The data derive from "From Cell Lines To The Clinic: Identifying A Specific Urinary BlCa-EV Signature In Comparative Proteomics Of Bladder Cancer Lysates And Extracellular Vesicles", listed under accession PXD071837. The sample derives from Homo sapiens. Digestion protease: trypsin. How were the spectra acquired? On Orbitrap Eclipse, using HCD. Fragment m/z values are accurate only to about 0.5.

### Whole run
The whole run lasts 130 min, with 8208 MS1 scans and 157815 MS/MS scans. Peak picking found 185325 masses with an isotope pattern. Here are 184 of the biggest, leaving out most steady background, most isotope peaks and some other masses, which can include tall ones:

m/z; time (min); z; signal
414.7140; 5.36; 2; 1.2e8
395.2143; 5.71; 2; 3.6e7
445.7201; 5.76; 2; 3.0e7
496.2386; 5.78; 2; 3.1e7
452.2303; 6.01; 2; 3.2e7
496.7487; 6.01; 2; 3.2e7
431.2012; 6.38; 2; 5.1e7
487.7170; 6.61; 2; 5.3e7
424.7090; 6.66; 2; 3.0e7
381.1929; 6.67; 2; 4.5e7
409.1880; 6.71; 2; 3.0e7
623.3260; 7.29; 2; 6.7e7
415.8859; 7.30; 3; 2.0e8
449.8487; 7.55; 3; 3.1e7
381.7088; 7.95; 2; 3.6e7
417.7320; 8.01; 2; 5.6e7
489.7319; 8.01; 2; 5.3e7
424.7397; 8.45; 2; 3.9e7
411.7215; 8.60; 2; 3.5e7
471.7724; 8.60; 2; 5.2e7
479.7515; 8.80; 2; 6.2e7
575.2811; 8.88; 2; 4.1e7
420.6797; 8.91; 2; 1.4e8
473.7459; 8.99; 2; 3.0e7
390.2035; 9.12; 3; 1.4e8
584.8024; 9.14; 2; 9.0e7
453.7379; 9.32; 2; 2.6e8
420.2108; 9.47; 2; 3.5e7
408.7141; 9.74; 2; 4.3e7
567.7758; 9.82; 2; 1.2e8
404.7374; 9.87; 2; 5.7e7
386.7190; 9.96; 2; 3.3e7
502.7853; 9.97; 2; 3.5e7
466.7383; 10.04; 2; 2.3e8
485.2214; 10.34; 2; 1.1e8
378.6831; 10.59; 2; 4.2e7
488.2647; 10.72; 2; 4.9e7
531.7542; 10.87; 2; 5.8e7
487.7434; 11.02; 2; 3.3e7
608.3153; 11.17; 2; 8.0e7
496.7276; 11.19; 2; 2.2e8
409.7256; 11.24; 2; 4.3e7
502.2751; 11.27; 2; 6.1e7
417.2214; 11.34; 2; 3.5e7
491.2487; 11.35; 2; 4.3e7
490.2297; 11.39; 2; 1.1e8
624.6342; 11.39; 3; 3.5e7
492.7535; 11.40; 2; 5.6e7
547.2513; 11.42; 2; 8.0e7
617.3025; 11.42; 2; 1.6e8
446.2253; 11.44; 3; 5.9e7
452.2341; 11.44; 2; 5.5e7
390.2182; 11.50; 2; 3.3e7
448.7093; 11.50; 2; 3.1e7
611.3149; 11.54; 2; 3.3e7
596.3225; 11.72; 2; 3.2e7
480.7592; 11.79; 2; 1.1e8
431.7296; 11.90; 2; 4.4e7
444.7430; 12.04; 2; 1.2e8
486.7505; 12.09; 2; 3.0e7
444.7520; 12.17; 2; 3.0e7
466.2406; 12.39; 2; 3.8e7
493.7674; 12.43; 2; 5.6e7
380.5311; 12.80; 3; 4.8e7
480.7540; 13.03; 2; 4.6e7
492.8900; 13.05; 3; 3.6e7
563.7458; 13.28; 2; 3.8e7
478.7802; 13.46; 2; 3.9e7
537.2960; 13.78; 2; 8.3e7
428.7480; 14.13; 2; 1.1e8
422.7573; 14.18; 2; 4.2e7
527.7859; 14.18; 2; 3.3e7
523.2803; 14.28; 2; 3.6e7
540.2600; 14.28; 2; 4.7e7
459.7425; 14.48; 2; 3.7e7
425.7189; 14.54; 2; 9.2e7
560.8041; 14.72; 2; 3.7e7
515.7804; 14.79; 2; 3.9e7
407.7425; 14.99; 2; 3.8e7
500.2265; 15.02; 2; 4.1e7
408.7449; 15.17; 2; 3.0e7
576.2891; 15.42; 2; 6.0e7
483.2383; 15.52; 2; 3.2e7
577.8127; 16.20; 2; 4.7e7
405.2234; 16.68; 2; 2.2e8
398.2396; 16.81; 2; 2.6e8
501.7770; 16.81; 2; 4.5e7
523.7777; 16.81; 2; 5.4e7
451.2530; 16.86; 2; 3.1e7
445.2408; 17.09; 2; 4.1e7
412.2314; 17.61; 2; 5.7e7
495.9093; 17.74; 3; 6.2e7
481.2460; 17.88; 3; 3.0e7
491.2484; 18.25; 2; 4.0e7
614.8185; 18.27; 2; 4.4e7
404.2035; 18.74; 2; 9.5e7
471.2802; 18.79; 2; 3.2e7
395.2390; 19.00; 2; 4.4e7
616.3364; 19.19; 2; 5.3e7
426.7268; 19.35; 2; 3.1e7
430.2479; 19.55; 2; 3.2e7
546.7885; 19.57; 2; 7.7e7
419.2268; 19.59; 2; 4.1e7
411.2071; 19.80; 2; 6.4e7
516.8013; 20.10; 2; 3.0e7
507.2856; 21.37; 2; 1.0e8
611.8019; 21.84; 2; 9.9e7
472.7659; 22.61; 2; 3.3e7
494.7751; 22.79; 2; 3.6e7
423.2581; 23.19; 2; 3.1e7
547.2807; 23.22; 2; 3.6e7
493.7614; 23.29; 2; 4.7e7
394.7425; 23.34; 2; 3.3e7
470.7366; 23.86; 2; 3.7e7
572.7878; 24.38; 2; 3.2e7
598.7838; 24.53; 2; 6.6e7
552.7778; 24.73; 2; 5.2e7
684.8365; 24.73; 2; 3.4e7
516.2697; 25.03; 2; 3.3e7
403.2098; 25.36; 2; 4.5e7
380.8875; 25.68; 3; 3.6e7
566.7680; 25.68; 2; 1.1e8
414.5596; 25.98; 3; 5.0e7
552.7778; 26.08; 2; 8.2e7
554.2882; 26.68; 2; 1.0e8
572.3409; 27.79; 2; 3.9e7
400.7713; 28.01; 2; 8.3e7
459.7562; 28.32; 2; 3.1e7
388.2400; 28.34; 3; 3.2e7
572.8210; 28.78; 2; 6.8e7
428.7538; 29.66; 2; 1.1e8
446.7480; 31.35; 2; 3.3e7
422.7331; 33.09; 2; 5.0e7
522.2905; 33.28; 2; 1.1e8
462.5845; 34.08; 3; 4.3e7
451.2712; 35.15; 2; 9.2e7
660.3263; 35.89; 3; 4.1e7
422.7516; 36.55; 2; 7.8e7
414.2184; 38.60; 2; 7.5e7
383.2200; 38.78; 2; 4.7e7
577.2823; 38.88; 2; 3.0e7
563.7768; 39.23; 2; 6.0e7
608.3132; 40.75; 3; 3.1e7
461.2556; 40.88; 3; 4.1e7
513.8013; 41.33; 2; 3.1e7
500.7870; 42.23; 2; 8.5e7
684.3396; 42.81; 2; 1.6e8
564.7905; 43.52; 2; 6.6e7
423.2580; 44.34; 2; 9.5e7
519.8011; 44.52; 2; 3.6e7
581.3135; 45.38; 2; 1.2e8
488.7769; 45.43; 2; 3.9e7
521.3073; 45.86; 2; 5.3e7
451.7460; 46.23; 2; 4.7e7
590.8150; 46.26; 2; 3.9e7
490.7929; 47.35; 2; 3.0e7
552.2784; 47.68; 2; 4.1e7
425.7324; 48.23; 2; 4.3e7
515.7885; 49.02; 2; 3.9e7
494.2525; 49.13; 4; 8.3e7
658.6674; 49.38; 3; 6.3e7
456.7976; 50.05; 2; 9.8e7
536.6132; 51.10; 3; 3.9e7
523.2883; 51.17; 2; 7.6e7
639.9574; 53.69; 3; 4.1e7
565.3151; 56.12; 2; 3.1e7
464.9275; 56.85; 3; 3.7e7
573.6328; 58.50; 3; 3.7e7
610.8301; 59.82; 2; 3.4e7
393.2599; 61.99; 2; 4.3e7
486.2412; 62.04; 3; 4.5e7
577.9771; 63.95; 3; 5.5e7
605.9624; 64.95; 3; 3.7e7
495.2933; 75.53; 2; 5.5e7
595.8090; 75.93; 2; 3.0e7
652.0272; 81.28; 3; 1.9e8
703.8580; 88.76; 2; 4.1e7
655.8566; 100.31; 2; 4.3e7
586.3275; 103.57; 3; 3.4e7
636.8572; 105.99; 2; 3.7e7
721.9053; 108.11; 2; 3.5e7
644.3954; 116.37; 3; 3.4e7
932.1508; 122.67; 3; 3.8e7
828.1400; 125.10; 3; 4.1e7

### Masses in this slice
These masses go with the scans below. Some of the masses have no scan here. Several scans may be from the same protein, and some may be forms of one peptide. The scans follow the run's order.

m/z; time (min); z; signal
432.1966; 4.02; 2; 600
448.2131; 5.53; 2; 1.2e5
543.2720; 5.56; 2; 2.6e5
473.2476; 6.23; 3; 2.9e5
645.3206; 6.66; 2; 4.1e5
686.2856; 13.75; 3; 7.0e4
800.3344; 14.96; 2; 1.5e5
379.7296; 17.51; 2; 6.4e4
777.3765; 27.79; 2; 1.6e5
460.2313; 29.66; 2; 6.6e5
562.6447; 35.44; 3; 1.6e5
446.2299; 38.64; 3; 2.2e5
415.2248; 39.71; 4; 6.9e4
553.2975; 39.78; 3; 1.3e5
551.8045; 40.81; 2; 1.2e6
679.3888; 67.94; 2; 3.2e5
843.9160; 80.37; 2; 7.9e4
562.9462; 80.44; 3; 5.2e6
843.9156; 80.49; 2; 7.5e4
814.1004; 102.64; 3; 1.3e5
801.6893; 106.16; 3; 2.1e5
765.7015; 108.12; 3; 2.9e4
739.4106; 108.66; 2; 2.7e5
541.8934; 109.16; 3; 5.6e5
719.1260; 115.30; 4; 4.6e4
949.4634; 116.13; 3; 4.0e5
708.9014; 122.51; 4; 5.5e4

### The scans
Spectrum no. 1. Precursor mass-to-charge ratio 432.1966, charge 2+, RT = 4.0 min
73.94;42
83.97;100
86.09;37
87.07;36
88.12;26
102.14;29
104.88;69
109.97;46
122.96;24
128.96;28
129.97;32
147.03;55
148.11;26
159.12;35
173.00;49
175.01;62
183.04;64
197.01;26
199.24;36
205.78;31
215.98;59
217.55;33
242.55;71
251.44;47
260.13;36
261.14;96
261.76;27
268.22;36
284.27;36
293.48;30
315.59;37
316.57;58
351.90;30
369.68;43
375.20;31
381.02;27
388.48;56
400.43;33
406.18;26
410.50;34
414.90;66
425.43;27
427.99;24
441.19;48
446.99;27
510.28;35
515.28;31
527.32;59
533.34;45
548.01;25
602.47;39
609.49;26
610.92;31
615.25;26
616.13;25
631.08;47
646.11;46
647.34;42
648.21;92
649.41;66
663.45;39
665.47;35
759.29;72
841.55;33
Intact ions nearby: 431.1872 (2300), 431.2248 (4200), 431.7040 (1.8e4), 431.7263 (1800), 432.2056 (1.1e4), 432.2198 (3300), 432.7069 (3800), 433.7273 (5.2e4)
Fragment ions: 128.96 is y1-H2O, 147.03 is y1, 215.98 is b2, 427.99 is b4-H2O, 533.34 is y4, 648.21 is y5
Proposed peptide: SQDDRDK
Certainty: 95%

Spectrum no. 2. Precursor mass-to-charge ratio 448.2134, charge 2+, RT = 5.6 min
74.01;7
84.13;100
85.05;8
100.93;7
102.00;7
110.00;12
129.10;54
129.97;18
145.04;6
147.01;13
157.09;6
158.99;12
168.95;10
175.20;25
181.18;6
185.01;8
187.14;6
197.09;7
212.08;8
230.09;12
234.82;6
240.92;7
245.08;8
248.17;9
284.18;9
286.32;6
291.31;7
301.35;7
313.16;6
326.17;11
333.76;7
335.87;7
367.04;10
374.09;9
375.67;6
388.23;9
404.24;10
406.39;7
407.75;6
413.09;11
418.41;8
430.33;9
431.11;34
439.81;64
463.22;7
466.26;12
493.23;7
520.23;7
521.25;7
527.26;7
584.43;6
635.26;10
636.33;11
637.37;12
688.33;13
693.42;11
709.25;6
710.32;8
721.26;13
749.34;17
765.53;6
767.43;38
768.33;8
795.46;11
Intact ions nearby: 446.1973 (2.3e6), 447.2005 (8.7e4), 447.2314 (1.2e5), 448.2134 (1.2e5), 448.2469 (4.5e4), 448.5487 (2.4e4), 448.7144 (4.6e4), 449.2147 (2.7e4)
Fragment ions: 129.10 is y1-H2O, 147.01 is y1, 168.95 is b2-NH3, 230.09 is y2-H2O, 248.17 is y2, 284.18 is b3-NH3, 301.35 is b3, 413.09 is b4-NH3, 430.33 is b4, 466.26 is y4, 710.32 is y6, 749.34 is b7, 767.43 is y7, 768.33 is y7 M+1
Proposed peptide: KGDESMTK
Certainty: 99%

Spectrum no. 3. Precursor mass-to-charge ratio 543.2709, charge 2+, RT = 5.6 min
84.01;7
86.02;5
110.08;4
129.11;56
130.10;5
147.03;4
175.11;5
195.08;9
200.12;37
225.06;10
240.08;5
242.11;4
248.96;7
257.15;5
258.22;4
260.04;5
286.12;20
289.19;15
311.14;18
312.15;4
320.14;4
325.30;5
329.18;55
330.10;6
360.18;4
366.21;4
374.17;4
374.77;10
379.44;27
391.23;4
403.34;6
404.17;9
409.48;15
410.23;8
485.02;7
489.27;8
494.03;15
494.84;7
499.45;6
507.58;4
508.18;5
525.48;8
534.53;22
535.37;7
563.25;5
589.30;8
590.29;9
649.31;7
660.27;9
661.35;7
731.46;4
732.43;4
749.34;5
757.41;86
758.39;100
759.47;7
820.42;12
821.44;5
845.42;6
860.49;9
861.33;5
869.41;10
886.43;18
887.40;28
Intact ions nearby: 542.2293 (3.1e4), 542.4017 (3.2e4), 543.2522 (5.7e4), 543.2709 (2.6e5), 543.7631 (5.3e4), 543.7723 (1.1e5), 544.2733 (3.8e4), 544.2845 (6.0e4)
Fragment ions: 175.11 is y1, 200.12 is b2, 286.12 is y6-H2O++, 289.19 is y3, 311.14 is b3-H2O, 329.18 is b3, 379.44 is y8++, 403.34 is y4, 534.53 is precursor-H2O++, 589.30 is y6, 660.27 is y7, 757.41 is y8, 869.41 is y9-NH3, 886.43 is y9
Proposed peptide: AKEPAGENGGR
Certainty: 99%

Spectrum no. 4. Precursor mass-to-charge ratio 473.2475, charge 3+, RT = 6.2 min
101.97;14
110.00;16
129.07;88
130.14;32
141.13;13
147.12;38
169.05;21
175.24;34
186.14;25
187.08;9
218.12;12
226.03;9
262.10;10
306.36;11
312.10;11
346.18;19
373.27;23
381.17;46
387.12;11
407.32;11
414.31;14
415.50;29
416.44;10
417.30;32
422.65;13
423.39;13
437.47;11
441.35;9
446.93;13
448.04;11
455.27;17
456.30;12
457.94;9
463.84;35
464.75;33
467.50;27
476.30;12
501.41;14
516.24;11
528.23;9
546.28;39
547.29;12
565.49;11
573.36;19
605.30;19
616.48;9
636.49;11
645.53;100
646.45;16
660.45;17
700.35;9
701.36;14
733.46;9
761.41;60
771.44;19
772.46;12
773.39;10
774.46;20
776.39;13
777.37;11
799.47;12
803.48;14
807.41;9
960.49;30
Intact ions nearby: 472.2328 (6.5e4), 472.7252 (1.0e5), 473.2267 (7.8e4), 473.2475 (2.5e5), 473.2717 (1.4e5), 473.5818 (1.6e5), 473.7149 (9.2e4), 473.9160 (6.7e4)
Fragment ions: 129.07 is y1-H2O, 147.12 is y1, 186.14 is b2, 218.12 is y2, 346.18 is y4, 387.12 is b8++, 417.30 is y5, 467.50 is precursor-H2O+++, 501.41 is b10++, 546.28 is y6, 547.29 is y6 M+1, 565.49 is b12++, 573.36 is y12++, 636.49 is b14++ or y14-H2O++, 645.53 is y14++, 774.46 is y8, 960.49 is y10
Proposed peptide: KGSGKGEEVEAGAAK
Certainty: 99%

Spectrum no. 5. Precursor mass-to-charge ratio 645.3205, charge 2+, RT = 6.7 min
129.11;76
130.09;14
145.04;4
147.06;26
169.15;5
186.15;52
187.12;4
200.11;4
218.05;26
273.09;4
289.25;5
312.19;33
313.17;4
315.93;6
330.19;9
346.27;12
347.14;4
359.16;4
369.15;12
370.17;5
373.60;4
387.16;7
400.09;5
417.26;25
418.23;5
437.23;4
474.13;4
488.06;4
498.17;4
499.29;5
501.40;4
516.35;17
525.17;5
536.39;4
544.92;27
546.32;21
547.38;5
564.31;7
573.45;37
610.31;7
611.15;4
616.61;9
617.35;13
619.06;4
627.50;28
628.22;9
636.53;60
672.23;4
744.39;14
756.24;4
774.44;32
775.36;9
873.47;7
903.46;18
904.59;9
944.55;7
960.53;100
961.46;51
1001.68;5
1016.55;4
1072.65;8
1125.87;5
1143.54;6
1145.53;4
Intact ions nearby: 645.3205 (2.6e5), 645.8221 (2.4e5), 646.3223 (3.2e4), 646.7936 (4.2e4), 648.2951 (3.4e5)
Against scan 4, this peptide measures about 128.09 Da lighter. Recurring here: that scan's y1, y2, y4, y5, y6, y8, y10 and y12++.
Fragment ions: 129.11 is y1-H2O, 145.04 is b2, 147.06 is y1, 200.11 is y2-H2O, 218.05 is y2, 289.25 is y3, 312.19 is b4-H2O, 330.19 is b4, 346.27 is y4, 359.16 is a5, 369.15 is b5-H2O, 387.16 is b5, 417.26 is y5, 418.23 is y5 M+1, 498.17 is b6-H2O, 499.29 is b6-NH3, 516.35 is b6, 544.92 is y11++, 546.32 is y6, 547.38 is y6 M+1, 573.45 is y12++, 628.22 is b7-NH3, 636.53 is precursor-H2O++, 744.39 is b8, 774.44 is y8, 775.36 is y8 M+1, 873.47 is b9, 903.46 is y9, 904.59 is y9 M+1, 944.55 is b10, 960.53 is y10, 961.46 is y10 M+1, 1072.65 is b12, 1143.54 is b13, 1145.53 is y12
Proposed peptide: GSGKGEEVEAGAAK
Certainty: 99%

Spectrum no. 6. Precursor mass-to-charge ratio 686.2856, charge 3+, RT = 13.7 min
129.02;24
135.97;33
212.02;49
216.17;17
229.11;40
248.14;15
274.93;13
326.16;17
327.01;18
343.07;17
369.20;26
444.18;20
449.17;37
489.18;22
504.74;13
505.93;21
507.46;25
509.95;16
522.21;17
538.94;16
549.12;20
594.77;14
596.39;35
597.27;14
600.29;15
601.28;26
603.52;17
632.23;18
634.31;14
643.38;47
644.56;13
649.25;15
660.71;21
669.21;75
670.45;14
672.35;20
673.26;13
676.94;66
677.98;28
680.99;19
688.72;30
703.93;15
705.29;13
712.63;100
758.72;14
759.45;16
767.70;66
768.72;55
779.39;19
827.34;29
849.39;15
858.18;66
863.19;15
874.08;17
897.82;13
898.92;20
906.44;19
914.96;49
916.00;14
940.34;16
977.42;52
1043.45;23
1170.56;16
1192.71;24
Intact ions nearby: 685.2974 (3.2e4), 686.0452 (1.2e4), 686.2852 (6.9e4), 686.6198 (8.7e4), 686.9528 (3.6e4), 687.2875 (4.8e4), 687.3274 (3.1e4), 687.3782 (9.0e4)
Fragment ions: 135.97 is imm Y, 212.02 is b2-NH3, 229.11 is b2, 248.14 is y2, 326.16 is b3-NH3, 343.07 is b3, 449.17 is y4, 489.18 is b4-NH3, 596.39 is y5, 597.27 is y5 M+1, 634.31 is b5, 676.94 is y11++, 705.29 is b6, 712.63 is y12++, 858.18 is y14++, 914.96 is y15++, 940.34 is y8, 1192.71 is y10
Proposed peptide: NNNYQAC[+57.0215]DHNTEFSNTK
Certainty: 99%

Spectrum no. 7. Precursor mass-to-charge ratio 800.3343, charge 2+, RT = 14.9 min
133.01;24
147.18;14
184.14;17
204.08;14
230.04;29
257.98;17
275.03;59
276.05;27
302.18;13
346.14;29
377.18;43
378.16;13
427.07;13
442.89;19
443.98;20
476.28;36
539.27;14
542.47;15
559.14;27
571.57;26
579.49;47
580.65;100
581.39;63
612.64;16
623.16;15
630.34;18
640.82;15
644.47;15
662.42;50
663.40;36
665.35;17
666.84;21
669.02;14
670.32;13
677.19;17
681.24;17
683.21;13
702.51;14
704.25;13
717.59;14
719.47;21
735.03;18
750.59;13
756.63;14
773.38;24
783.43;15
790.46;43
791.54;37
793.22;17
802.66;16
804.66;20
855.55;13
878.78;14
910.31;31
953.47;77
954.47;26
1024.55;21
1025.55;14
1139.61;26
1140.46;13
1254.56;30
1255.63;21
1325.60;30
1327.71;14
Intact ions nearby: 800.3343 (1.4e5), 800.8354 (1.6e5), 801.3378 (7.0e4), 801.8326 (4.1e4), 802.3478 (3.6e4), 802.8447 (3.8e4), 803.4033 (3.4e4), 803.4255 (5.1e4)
Fragment ions: 133.01 is a1, 147.18 is y1, 257.98 is b2-NH3, 275.03 is b2, 346.14 is b3, 377.18 is y3, 378.16 is y3 M+1, 476.28 is y4, 559.14 is b5-NH3, 662.42 is y6, 773.38 is y7-NH3, 790.46 is y7, 793.22 is b7-NH3, 953.47 is y8, 954.47 is y8 M+1, 1024.55 is y9, 1025.55 is y9 M+1, 1139.61 is y10, 1140.46 is y10 M+1, 1254.56 is y11, 1255.63 is y11 M+1, 1325.60 is y12
Proposed peptide: C[+57.0215]NADDAYQGEVTEK
Certainty: 99%

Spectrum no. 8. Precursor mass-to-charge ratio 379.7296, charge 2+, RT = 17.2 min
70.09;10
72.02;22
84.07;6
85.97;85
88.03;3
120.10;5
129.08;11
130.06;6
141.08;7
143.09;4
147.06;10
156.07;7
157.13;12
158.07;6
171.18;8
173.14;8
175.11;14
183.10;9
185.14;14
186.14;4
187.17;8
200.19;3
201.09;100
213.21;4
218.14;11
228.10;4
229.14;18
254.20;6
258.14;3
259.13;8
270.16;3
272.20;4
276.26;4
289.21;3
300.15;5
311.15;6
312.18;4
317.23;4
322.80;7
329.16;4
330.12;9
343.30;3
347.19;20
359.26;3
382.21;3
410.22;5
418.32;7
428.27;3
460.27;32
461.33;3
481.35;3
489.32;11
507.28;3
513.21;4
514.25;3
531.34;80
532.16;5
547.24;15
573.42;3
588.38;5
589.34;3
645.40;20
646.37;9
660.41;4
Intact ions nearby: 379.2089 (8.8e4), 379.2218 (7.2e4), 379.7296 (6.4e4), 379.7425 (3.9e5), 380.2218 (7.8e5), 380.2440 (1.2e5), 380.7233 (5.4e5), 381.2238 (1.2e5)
Fragment ions: -
Proposed peptide: no peptide assigned

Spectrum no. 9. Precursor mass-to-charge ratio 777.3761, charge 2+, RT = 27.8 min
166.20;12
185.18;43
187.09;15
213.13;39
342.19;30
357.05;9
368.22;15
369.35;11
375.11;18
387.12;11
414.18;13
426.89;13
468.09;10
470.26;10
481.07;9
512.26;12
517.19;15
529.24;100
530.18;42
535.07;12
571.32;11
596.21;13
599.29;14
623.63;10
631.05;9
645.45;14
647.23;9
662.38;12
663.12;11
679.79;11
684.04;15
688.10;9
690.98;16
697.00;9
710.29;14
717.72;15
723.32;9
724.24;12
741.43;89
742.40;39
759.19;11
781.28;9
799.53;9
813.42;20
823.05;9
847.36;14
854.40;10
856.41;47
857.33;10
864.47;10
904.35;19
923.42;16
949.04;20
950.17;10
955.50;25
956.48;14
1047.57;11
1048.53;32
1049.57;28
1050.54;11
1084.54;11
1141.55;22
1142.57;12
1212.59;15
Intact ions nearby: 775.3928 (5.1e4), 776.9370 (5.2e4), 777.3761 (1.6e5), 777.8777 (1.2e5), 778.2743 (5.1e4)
Fragment ions: 185.18 is a2, 213.13 is b2, 342.19 is b3, 375.11 is y3, 414.18 is y4-H2O, 470.26 is b5, 512.26 is y5-NH3, 529.24 is y5, 530.18 is y5 M+1, 571.32 is a6 or y11++, 599.29 is b6, 723.32 is y7-H2O, 741.43 is y7, 742.40 is y7 M+1, 813.42 is b8, 856.41 is y8, 857.33 is y8 M+1, 955.50 is y9, 956.48 is y9 M+1, 1084.54 is y10, 1141.55 is y11, 1142.57 is y11 M+1, 1212.59 is y12
Proposed peptide: LVEAGEVDPDPGNNK
Certainty: 99%

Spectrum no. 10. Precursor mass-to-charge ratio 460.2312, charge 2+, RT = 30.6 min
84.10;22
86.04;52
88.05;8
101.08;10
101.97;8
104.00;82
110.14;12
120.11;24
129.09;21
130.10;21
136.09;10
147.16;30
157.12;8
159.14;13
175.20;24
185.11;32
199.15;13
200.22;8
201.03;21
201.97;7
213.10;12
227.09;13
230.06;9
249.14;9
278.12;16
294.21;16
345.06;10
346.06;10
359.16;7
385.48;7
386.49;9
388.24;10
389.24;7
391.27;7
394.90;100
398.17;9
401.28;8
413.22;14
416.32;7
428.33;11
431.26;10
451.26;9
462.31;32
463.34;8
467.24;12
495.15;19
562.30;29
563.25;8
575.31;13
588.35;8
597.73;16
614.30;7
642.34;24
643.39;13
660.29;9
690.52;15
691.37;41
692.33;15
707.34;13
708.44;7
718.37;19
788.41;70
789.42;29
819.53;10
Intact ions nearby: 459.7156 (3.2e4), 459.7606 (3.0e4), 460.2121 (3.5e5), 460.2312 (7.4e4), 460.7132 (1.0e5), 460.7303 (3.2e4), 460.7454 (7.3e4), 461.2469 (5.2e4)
Fragment ions: 86.04 is imm L/I, 88.05 is a1, 104.00 is imm M, 129.09 is y1-H2O, 147.16 is y1, 213.10 is b2-NH3, 230.06 is b2, 278.12 is y2, 345.06 is b3, 391.27 is y3, 451.26 is precursor-H2O++, 462.31 is y4, 463.34 is y4 M+1, 575.31 is y5, 614.30 is a6, 642.34 is b6, 643.39 is b6 M+1, 690.52 is y6
Proposed peptide: DNDIALMK
Certainty: 99%

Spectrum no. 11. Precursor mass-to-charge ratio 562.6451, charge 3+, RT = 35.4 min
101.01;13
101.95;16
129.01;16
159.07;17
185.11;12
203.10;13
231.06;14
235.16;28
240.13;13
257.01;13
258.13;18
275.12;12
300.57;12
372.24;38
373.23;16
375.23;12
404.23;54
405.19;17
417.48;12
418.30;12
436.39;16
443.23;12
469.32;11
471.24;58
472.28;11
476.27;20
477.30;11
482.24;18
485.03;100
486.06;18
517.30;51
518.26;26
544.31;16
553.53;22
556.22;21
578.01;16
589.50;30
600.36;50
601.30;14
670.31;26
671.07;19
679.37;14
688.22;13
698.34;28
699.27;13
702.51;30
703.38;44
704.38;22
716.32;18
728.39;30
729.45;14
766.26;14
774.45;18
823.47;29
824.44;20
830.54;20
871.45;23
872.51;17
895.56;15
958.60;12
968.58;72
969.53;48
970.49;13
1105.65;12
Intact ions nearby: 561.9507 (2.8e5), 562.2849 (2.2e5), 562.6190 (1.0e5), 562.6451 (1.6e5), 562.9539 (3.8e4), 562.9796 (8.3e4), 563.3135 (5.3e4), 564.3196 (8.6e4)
Fragment ions: 372.24 is b3, 375.23 is y3, 471.24 is b4, 472.28 is b4 M+1, 476.27 is y4, 544.31 is y9++, 589.50 is y5, 600.36 is b5, 601.30 is b5 M+1, 702.51 is y6, 728.39 is b6, 729.45 is b6 M+1, 830.54 is y7, 958.60 is y8
Proposed peptide: RSQVEQQQLITVEK
Certainty: 99%

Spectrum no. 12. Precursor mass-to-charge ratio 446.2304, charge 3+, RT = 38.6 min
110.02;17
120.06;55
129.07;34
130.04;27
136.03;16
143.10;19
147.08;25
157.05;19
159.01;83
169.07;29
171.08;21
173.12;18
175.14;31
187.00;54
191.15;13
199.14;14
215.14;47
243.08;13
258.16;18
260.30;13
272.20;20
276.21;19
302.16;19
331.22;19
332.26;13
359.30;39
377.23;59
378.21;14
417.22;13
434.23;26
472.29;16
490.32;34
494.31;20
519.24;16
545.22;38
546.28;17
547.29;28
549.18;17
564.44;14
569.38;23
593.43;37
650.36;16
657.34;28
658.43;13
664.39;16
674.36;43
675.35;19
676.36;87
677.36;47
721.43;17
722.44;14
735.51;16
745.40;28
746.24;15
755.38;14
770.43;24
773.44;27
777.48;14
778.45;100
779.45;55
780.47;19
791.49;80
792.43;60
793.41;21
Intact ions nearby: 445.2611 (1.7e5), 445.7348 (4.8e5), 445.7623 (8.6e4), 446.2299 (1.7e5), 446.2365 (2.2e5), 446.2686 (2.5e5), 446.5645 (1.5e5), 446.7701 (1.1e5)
Fragment ions: 110.02 is imm H, 159.01 is imm W, 175.14 is y1, 215.14 is a2, 243.08 is b2, 272.20 is y2, 359.30 is y3, 434.23 is b4-NH3, 545.22 is y4, 546.28 is y4 M+1, 657.34 is y5-NH3, 658.43 is y5-NH3 M+1, 674.36 is y5, 675.35 is y5 M+1, 773.44 is y6
Proposed peptide: QNAHIVEWSPR
Certainty: 95%

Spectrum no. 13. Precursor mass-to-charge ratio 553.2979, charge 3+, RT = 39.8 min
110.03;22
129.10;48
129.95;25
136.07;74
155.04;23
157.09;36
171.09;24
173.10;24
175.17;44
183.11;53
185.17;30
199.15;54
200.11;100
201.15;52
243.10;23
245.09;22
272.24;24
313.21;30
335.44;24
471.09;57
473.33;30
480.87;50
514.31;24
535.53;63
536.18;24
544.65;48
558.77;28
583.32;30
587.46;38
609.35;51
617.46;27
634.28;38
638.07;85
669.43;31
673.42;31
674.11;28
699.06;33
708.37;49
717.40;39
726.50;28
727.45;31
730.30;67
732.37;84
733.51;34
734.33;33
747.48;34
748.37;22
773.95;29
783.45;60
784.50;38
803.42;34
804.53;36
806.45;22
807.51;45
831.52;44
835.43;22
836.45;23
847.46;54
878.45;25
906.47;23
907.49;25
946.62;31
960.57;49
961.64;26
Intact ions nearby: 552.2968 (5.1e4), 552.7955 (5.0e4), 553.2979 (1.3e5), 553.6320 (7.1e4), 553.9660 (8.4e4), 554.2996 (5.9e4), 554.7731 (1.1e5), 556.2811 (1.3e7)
Fragment ions: 110.03 is imm H, 175.17 is y1, 200.11 is b2, 313.21 is b3, 480.87 is y8++, 514.31 is a6, 536.18 is y4, 558.77 is y10++, 587.46 is y11++, 617.46 is y5-H2O, 638.07 is y12++, 673.42 is y13++, 674.11 is b14++, 730.30 is y14++, 732.37 is y6, 733.51 is y6 M+1, 847.46 is y7, 960.57 is y8, 961.64 is y8 M+1
Proposed peptide: AQIATGGVIDPVHSHR
Certainty: 99%

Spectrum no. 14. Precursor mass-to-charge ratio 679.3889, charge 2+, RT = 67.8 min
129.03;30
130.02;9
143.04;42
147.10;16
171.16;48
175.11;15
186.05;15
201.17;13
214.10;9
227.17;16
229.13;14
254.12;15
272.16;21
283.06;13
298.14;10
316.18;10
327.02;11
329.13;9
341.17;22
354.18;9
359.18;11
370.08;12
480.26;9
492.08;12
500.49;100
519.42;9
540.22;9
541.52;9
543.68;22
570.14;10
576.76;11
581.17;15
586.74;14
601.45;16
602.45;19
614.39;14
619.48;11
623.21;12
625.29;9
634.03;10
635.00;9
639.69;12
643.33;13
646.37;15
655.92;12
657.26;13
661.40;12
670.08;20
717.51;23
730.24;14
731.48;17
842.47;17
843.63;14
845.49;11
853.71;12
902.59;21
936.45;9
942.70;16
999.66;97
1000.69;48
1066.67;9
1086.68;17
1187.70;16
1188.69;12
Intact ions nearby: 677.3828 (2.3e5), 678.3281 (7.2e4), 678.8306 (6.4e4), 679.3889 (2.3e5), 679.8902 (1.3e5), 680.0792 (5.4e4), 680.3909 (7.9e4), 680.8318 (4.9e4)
Fragment ions: 143.04 is a2, 147.10 is y1, 171.16 is b2, 254.12 is b3-H2O, 272.16 is b3, 341.17 is b4-H2O, 359.18 is b4, 500.49 is y10++, 646.37 is y6, 717.51 is y7, 845.49 is y8, 902.59 is y9, 999.66 is y10, 1000.69 is y10 M+1, 1086.68 is y11, 1187.70 is y12, 1188.69 is y12 M+1
Proposed peptide: AVTSPGQALSTVVK
Certainty: 99%

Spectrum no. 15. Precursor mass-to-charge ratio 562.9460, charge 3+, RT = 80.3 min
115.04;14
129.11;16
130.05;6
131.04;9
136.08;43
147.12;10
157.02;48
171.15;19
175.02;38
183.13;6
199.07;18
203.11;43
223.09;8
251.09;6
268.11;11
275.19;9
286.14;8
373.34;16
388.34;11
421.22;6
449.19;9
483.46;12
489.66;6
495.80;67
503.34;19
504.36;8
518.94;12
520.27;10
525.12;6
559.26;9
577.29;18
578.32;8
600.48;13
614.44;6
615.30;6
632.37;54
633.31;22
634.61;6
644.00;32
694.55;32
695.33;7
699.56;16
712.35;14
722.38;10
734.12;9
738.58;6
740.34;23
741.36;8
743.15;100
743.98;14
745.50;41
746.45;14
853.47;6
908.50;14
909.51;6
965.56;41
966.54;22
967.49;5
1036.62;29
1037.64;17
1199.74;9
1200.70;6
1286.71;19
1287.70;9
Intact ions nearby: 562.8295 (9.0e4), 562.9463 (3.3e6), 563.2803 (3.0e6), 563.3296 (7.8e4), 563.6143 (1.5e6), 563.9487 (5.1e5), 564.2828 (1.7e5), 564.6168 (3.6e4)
Fragment ions: 129.11 is y1-H2O, 136.08 is imm Y, 147.12 is y1, 175.02 is a2, 203.11 is b2, 275.19 is y2, 373.34 is y6++, 388.34 is y3, 483.46 is y8++, 495.80 is y13+++, 503.34 is y4, 504.36 is y4 M+1, 518.94 is y9++, 600.48 is y10++, 614.44 is y5-H2O, 632.37 is y5, 644.00 is y11++, 694.55 is y12++, 722.38 is b7, 734.12 is y13-H2O++, 743.15 is y13++, 745.50 is y6, 746.45 is y6 M+1, 908.50 is y7, 909.51 is y7 M+1, 965.56 is y8, 966.54 is y8 M+1, 1036.62 is y9, 1037.64 is y9 M+1, 1199.74 is y10, 1200.70 is y10 M+1, 1286.71 is y11, 1287.70 is y11 M+1
Proposed peptide: SDPTSYAGYIEDLKK
Certainty: 99%

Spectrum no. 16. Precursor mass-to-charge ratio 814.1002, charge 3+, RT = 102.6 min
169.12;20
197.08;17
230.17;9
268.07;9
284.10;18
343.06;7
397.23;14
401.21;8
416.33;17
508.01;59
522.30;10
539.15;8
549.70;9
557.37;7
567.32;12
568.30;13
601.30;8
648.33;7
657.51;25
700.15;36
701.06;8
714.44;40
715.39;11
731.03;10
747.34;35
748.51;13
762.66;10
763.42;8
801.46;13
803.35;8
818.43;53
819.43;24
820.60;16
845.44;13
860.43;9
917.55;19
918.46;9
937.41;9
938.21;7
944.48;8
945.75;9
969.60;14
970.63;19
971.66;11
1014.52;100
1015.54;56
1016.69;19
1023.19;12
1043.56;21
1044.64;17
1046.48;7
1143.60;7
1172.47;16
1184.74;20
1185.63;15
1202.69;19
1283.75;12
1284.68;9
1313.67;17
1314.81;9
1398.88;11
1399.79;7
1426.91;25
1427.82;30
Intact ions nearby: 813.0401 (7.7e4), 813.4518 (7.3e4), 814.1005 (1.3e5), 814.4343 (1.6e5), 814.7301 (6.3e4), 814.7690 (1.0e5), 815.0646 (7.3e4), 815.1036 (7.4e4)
Fragment ions: 284.10 is b3, 397.23 is b4, 401.21 is b8++, 416.33 is y4, 508.01 is y10++, 567.32 is b6, 648.33 is b14-H2O++, 657.51 is b14++, 747.34 is y7, 748.51 is y7 M+1, 762.66 is b16++, 801.46 is b8, 818.43 is y8, 819.43 is y8 M+1, 917.55 is y9, 918.46 is y9 M+1, 937.41 is y19++, 1014.52 is y10, 1015.54 is y10 M+1, 1143.60 is y23++, 1172.47 is y24++, 1184.74 is y12, 1185.63 is y12 M+1, 1313.67 is b14, 1314.81 is b14 M+1, 1426.91 is b15
Proposed peptide: PGELGLPHPLSTGGLPVASEDGALR
Certainty: 99%

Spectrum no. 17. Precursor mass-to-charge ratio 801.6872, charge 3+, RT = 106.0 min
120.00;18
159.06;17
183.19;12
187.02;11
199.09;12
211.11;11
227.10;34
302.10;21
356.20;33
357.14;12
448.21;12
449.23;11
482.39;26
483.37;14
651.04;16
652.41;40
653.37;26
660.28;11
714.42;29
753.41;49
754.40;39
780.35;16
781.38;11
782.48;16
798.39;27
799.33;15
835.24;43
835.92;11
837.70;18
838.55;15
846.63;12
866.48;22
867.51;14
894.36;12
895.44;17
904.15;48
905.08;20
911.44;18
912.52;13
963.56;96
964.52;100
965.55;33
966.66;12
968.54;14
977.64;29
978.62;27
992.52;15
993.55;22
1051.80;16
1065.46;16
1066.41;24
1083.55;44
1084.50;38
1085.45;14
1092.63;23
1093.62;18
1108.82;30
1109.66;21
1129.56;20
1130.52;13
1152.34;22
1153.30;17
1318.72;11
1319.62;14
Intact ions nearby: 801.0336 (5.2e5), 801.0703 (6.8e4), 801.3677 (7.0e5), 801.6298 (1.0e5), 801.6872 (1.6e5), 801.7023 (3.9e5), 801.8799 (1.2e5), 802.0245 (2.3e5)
Fragment ions: 120.00 is imm F, 159.06 is imm W, 187.02 is b2, 302.10 is b3, 356.20 is b6++, 652.41 is y15+++, 782.48 is y12++, 846.63 is y13++, 904.15 is y14++, 968.54 is y15-H2O++, 977.64 is y15++, 992.52 is y7, 1108.82 is y17++, 1129.56 is y8, 1130.52 is y8 M+1, 1152.34 is y18++
Proposed peptide: VSDFFDQSSFLHNEMEWQR isolated at M+1
Certainty: 45%
Not ruled out: VSDFFDQSSFLHN[+0.9840]EMEWQR - 25%; VSDFFDQ[+0.9840]SSFLHNEMEWQR - 15%; VSDFFDQSSFLHNEMEWQ[+0.9840]R - 5%

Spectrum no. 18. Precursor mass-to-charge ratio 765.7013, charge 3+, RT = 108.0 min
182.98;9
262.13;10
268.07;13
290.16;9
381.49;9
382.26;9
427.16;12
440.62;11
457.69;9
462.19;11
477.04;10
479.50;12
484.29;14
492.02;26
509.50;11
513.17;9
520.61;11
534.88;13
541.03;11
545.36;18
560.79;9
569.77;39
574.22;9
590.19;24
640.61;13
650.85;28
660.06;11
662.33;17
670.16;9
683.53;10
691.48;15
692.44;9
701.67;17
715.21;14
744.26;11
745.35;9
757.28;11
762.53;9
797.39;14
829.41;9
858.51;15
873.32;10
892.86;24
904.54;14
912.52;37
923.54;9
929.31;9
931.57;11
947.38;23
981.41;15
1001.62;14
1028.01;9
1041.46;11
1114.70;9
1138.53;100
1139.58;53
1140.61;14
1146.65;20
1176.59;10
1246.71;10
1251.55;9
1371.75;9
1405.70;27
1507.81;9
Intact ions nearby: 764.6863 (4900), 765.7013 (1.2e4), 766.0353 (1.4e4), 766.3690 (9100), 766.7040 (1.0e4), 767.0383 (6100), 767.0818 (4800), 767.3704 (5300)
Fragment ions: 477.04 is b4, 569.77 is y9++, 590.19 is b5, 662.33 is y5-H2O, 683.53 is b13-H2O++, 762.53 is b7, 912.52 is y7, 947.38 is b9, 1041.46 is y8, 1138.53 is y9, 1139.58 is y9 M+1, 1251.55 is y10, 1405.70 is y12
Proposed peptide: QNAYIATQGPLPETMGDFWR
Certainty: 90%

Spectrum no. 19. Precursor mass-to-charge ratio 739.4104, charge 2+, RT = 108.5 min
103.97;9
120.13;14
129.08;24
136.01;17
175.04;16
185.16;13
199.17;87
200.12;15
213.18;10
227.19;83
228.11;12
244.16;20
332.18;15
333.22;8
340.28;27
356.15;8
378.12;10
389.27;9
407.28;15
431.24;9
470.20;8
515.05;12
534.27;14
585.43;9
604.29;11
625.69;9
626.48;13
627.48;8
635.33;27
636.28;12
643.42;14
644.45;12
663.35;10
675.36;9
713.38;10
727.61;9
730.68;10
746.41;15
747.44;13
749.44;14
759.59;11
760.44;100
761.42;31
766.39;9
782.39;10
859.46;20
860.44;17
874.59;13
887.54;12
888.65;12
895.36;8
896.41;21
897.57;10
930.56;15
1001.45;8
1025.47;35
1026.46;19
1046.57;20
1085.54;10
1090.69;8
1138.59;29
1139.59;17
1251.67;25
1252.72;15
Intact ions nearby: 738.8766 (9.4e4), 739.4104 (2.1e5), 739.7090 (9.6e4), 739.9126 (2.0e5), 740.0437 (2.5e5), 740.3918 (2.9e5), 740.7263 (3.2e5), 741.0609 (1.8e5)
Fragment ions: 103.97 is imm M, 120.13 is imm F, 129.08 is y1-H2O, 136.01 is imm Y, 199.17 is a2, 227.19 is b2, 244.16 is y2, 340.28 is b3, 389.27 is y3-H2O, 407.28 is y3, 626.48 is y10++, 635.33 is y5, 636.28 is y5 M+1, 730.68 is precursor-H2O++, 749.44 is y6, 896.41 is y7, 897.57 is y7 M+1, 1025.47 is y8, 1026.46 is y8 M+1, 1138.59 is y9, 1139.59 is y9 M+1, 1251.67 is y10, 1252.72 is y10 M+1
Proposed peptide: IIIIEFNPMYPK
Certainty: 99%

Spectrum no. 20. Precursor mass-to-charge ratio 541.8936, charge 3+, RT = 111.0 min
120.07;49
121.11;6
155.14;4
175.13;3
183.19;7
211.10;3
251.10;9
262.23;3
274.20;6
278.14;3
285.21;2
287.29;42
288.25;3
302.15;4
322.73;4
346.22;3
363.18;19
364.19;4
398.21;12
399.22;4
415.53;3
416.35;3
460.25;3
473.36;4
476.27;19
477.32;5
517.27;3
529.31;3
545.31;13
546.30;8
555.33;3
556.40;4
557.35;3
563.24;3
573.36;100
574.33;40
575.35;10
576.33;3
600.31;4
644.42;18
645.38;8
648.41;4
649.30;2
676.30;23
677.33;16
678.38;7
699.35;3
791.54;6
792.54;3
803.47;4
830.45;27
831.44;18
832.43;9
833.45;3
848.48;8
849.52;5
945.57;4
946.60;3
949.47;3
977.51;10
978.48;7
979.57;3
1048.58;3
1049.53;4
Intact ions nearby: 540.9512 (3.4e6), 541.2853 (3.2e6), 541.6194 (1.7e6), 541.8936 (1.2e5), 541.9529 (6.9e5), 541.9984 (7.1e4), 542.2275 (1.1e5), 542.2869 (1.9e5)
Fragment ions: -
Proposed peptide: not identified

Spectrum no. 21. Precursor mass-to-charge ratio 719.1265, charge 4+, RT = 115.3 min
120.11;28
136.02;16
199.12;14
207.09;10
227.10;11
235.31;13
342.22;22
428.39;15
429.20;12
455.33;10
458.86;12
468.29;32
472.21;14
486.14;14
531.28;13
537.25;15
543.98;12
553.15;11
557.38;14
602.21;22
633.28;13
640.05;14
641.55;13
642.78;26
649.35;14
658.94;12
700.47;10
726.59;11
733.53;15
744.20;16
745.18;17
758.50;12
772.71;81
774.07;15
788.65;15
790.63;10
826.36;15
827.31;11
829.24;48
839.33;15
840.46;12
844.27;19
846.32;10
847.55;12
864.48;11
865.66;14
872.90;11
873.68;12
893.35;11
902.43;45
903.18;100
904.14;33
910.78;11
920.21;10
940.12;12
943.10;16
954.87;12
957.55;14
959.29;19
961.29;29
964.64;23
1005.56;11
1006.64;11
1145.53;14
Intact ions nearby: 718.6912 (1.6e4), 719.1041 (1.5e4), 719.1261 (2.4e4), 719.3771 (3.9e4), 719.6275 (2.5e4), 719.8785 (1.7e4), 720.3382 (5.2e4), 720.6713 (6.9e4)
Fragment ions: 120.11 is imm F, 227.10 is b2-NH3, 428.39 is y3, 472.21 is b4, 553.15 is y15+++, 602.21 is y16+++, 700.47 is y12++, 744.20 is y13++, 772.71 is y14++, 826.36 is b8-H2O, 829.24 is y15++, 839.33 is y23+++ or b16++, 844.27 is b8, 902.43 is y16++, 957.55 is b9, 959.29 is y17++, 1145.53 is y21++
Proposed peptide: QDDLLSGDLIFLGSDSHPPLLPDRPR
Certainty: 99%

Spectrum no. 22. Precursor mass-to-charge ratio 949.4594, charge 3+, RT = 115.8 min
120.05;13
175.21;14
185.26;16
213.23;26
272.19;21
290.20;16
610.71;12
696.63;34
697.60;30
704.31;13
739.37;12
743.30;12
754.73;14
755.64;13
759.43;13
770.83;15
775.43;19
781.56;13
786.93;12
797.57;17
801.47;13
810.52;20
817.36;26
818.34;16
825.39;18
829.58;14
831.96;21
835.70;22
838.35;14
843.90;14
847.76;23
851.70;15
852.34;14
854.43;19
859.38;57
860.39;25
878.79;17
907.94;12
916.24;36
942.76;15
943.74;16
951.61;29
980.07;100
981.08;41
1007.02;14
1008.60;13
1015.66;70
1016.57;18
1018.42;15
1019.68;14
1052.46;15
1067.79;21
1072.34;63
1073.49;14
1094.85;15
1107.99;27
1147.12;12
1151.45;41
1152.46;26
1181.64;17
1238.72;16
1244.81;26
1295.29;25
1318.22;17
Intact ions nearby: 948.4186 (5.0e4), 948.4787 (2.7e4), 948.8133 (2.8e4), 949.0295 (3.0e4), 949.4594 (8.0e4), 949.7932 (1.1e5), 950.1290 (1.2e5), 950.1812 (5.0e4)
Fragment ions: 120.05 is imm F, 175.21 is y1, 185.26 is a2, 213.23 is b2, 290.20 is y2, 696.63 is y12++, 704.31 is b6, 754.73 is y13++, 817.36 is b7, 818.34 is b7 M+1, 859.38 is y15++, 916.24 is y16++, 943.74 is precursor-H2O+++, 951.61 is y17++, 980.07 is y18++, 1015.66 is y19++, 1072.34 is y20++, 1107.99 is y21++, 1151.45 is y22++
Proposed peptide: VIFWSALAGAIPLN[+0.9840]GDSEEEANRDDR
Certainty: 95%

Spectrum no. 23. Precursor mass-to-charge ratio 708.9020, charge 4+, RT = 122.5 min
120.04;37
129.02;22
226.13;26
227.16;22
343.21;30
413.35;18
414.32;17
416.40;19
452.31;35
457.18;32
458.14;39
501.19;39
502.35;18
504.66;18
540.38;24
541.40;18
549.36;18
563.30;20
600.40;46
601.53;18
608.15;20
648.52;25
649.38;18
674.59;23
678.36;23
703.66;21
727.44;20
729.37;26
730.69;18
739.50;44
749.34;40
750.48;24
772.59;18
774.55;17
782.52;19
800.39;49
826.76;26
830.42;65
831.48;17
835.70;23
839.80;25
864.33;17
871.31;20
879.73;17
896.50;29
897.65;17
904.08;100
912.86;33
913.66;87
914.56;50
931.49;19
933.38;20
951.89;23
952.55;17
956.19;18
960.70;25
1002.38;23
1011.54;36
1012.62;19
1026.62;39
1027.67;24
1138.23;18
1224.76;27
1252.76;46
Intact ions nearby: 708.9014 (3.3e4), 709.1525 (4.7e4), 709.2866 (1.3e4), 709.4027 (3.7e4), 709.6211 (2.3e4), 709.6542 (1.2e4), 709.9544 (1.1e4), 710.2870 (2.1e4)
Fragment ions: 129.02 is y1-H2O, 343.21 is y3, 457.18 is b8++, 501.19 is y5, 540.38 is b5, 600.40 is y6, 601.53 is y6 M+1, 678.36 is b12++ or y19+++, 729.37 is y7, 739.50 is y14++, 800.39 is b7, 830.42 is y8, 831.48 is y8 M+1, 839.80 is y16++ or b15++, 904.08 is y17++ or b16++, 913.66 is b8, 914.56 is b8 M+1, 952.55 is b17++, 960.70 is y18++, 1002.38 is b18++, 1026.62 is y10 or b9, 1138.23 is y21-H2O++, 1224.76 is b11-H2O, 1252.76 is y12
Proposed peptide: KLQGIMELIESIPKPEPVTEVSAPVK
Certainty: 99%

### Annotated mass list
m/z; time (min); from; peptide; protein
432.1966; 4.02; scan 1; SQDDRDK; ATP1B3
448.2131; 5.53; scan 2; KGDESMTK; ZNF592
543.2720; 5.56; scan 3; AKEPAGENGGR; POR
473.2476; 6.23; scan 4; KGSGKGEEVEAGAAK; ITPR3
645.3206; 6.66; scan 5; GSGKGEEVEAGAAK; ITPR3
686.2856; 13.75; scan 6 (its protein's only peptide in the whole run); NNNYQAC[+57.0215]DHNTEFSNTK; RNF128 (rests on one peptide)
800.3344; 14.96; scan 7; C[+57.0215]NADDAYQGEVTEK; TMPRSS4
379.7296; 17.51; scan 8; unknown; -
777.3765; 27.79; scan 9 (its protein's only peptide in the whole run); LVEAGEVDPDPGNNK; GJB3 (rests on one peptide)
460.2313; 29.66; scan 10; DNDIALMK; TMPRSS4
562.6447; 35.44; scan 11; RSQVEQQQLITVEK; ATAD2
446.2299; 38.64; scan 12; QNAHIVEWSPR; PAK1IP1
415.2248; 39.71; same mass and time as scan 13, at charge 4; AQIATGGVIDPVHSHR; PLEC (or a close relative)
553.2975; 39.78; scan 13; AQIATGGVIDPVHSHR; PLEC (or a close relative)
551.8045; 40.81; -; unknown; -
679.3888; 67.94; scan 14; AVTSPGQALSTVVK; ATAD2
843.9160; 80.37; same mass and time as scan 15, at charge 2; SDPTSYAGYIEDLKK; ATP1B3
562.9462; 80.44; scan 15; SDPTSYAGYIEDLKK; ATP1B3
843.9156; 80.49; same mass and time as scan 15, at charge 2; SDPTSYAGYIEDLKK; ATP1B3
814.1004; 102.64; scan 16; PGELGLPHPLSTGGLPVASEDGALR; SLC41A3
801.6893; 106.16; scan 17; VSDFFDQSSFLHNEMEWQR isolated at M+1 (modification uncertain); ITPR3
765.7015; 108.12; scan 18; QNAYIATQGPLPETMGDFWR; PTPRF
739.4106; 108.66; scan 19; IIIIEFNPMYPK; TMPRSS4
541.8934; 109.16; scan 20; unknown; -
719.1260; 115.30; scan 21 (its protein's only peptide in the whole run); QDDLLSGDLIFLGSDSHPPLLPDRPR; GJB5 (rests on one peptide)
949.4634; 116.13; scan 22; VIFWSALAGAIPLN[+0.9840]GDSEEEANRDDR; LSG1
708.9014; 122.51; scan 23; KLQGIMELIESIPKPEPVTEVSAPVK; VPS13A

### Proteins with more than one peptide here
- Scans 1 and 15: 2 peptides of Sodium/potassium-transporting ATPase subunit beta-3 (ATP1B3, P54709). These scans cover residues 98-112 and 260-266 of its 279 residues.
- Scans 4, 5 and 17: 3 peptides of Inositol 1,4,5-trisphosphate-gated calcium channel ITPR3 (ITPR3, Q14573). These scans cover residues 1131-1145 and 2168-2186 of its 2671 residues.
- Scans 7, 10 and 19: 3 peptides of Transmembrane protease serine 4 (TMPRSS4, Q9NRS4). These scans cover residues 276-295 and 356-369 of its 437 residues.
- Scans 11 and 14: 2 peptides of ATPase family AAA domain-containing protein 2 (ATAD2, Q6PL18). These scans cover residues 693-706 and 1301-1314 of its 1390 residues.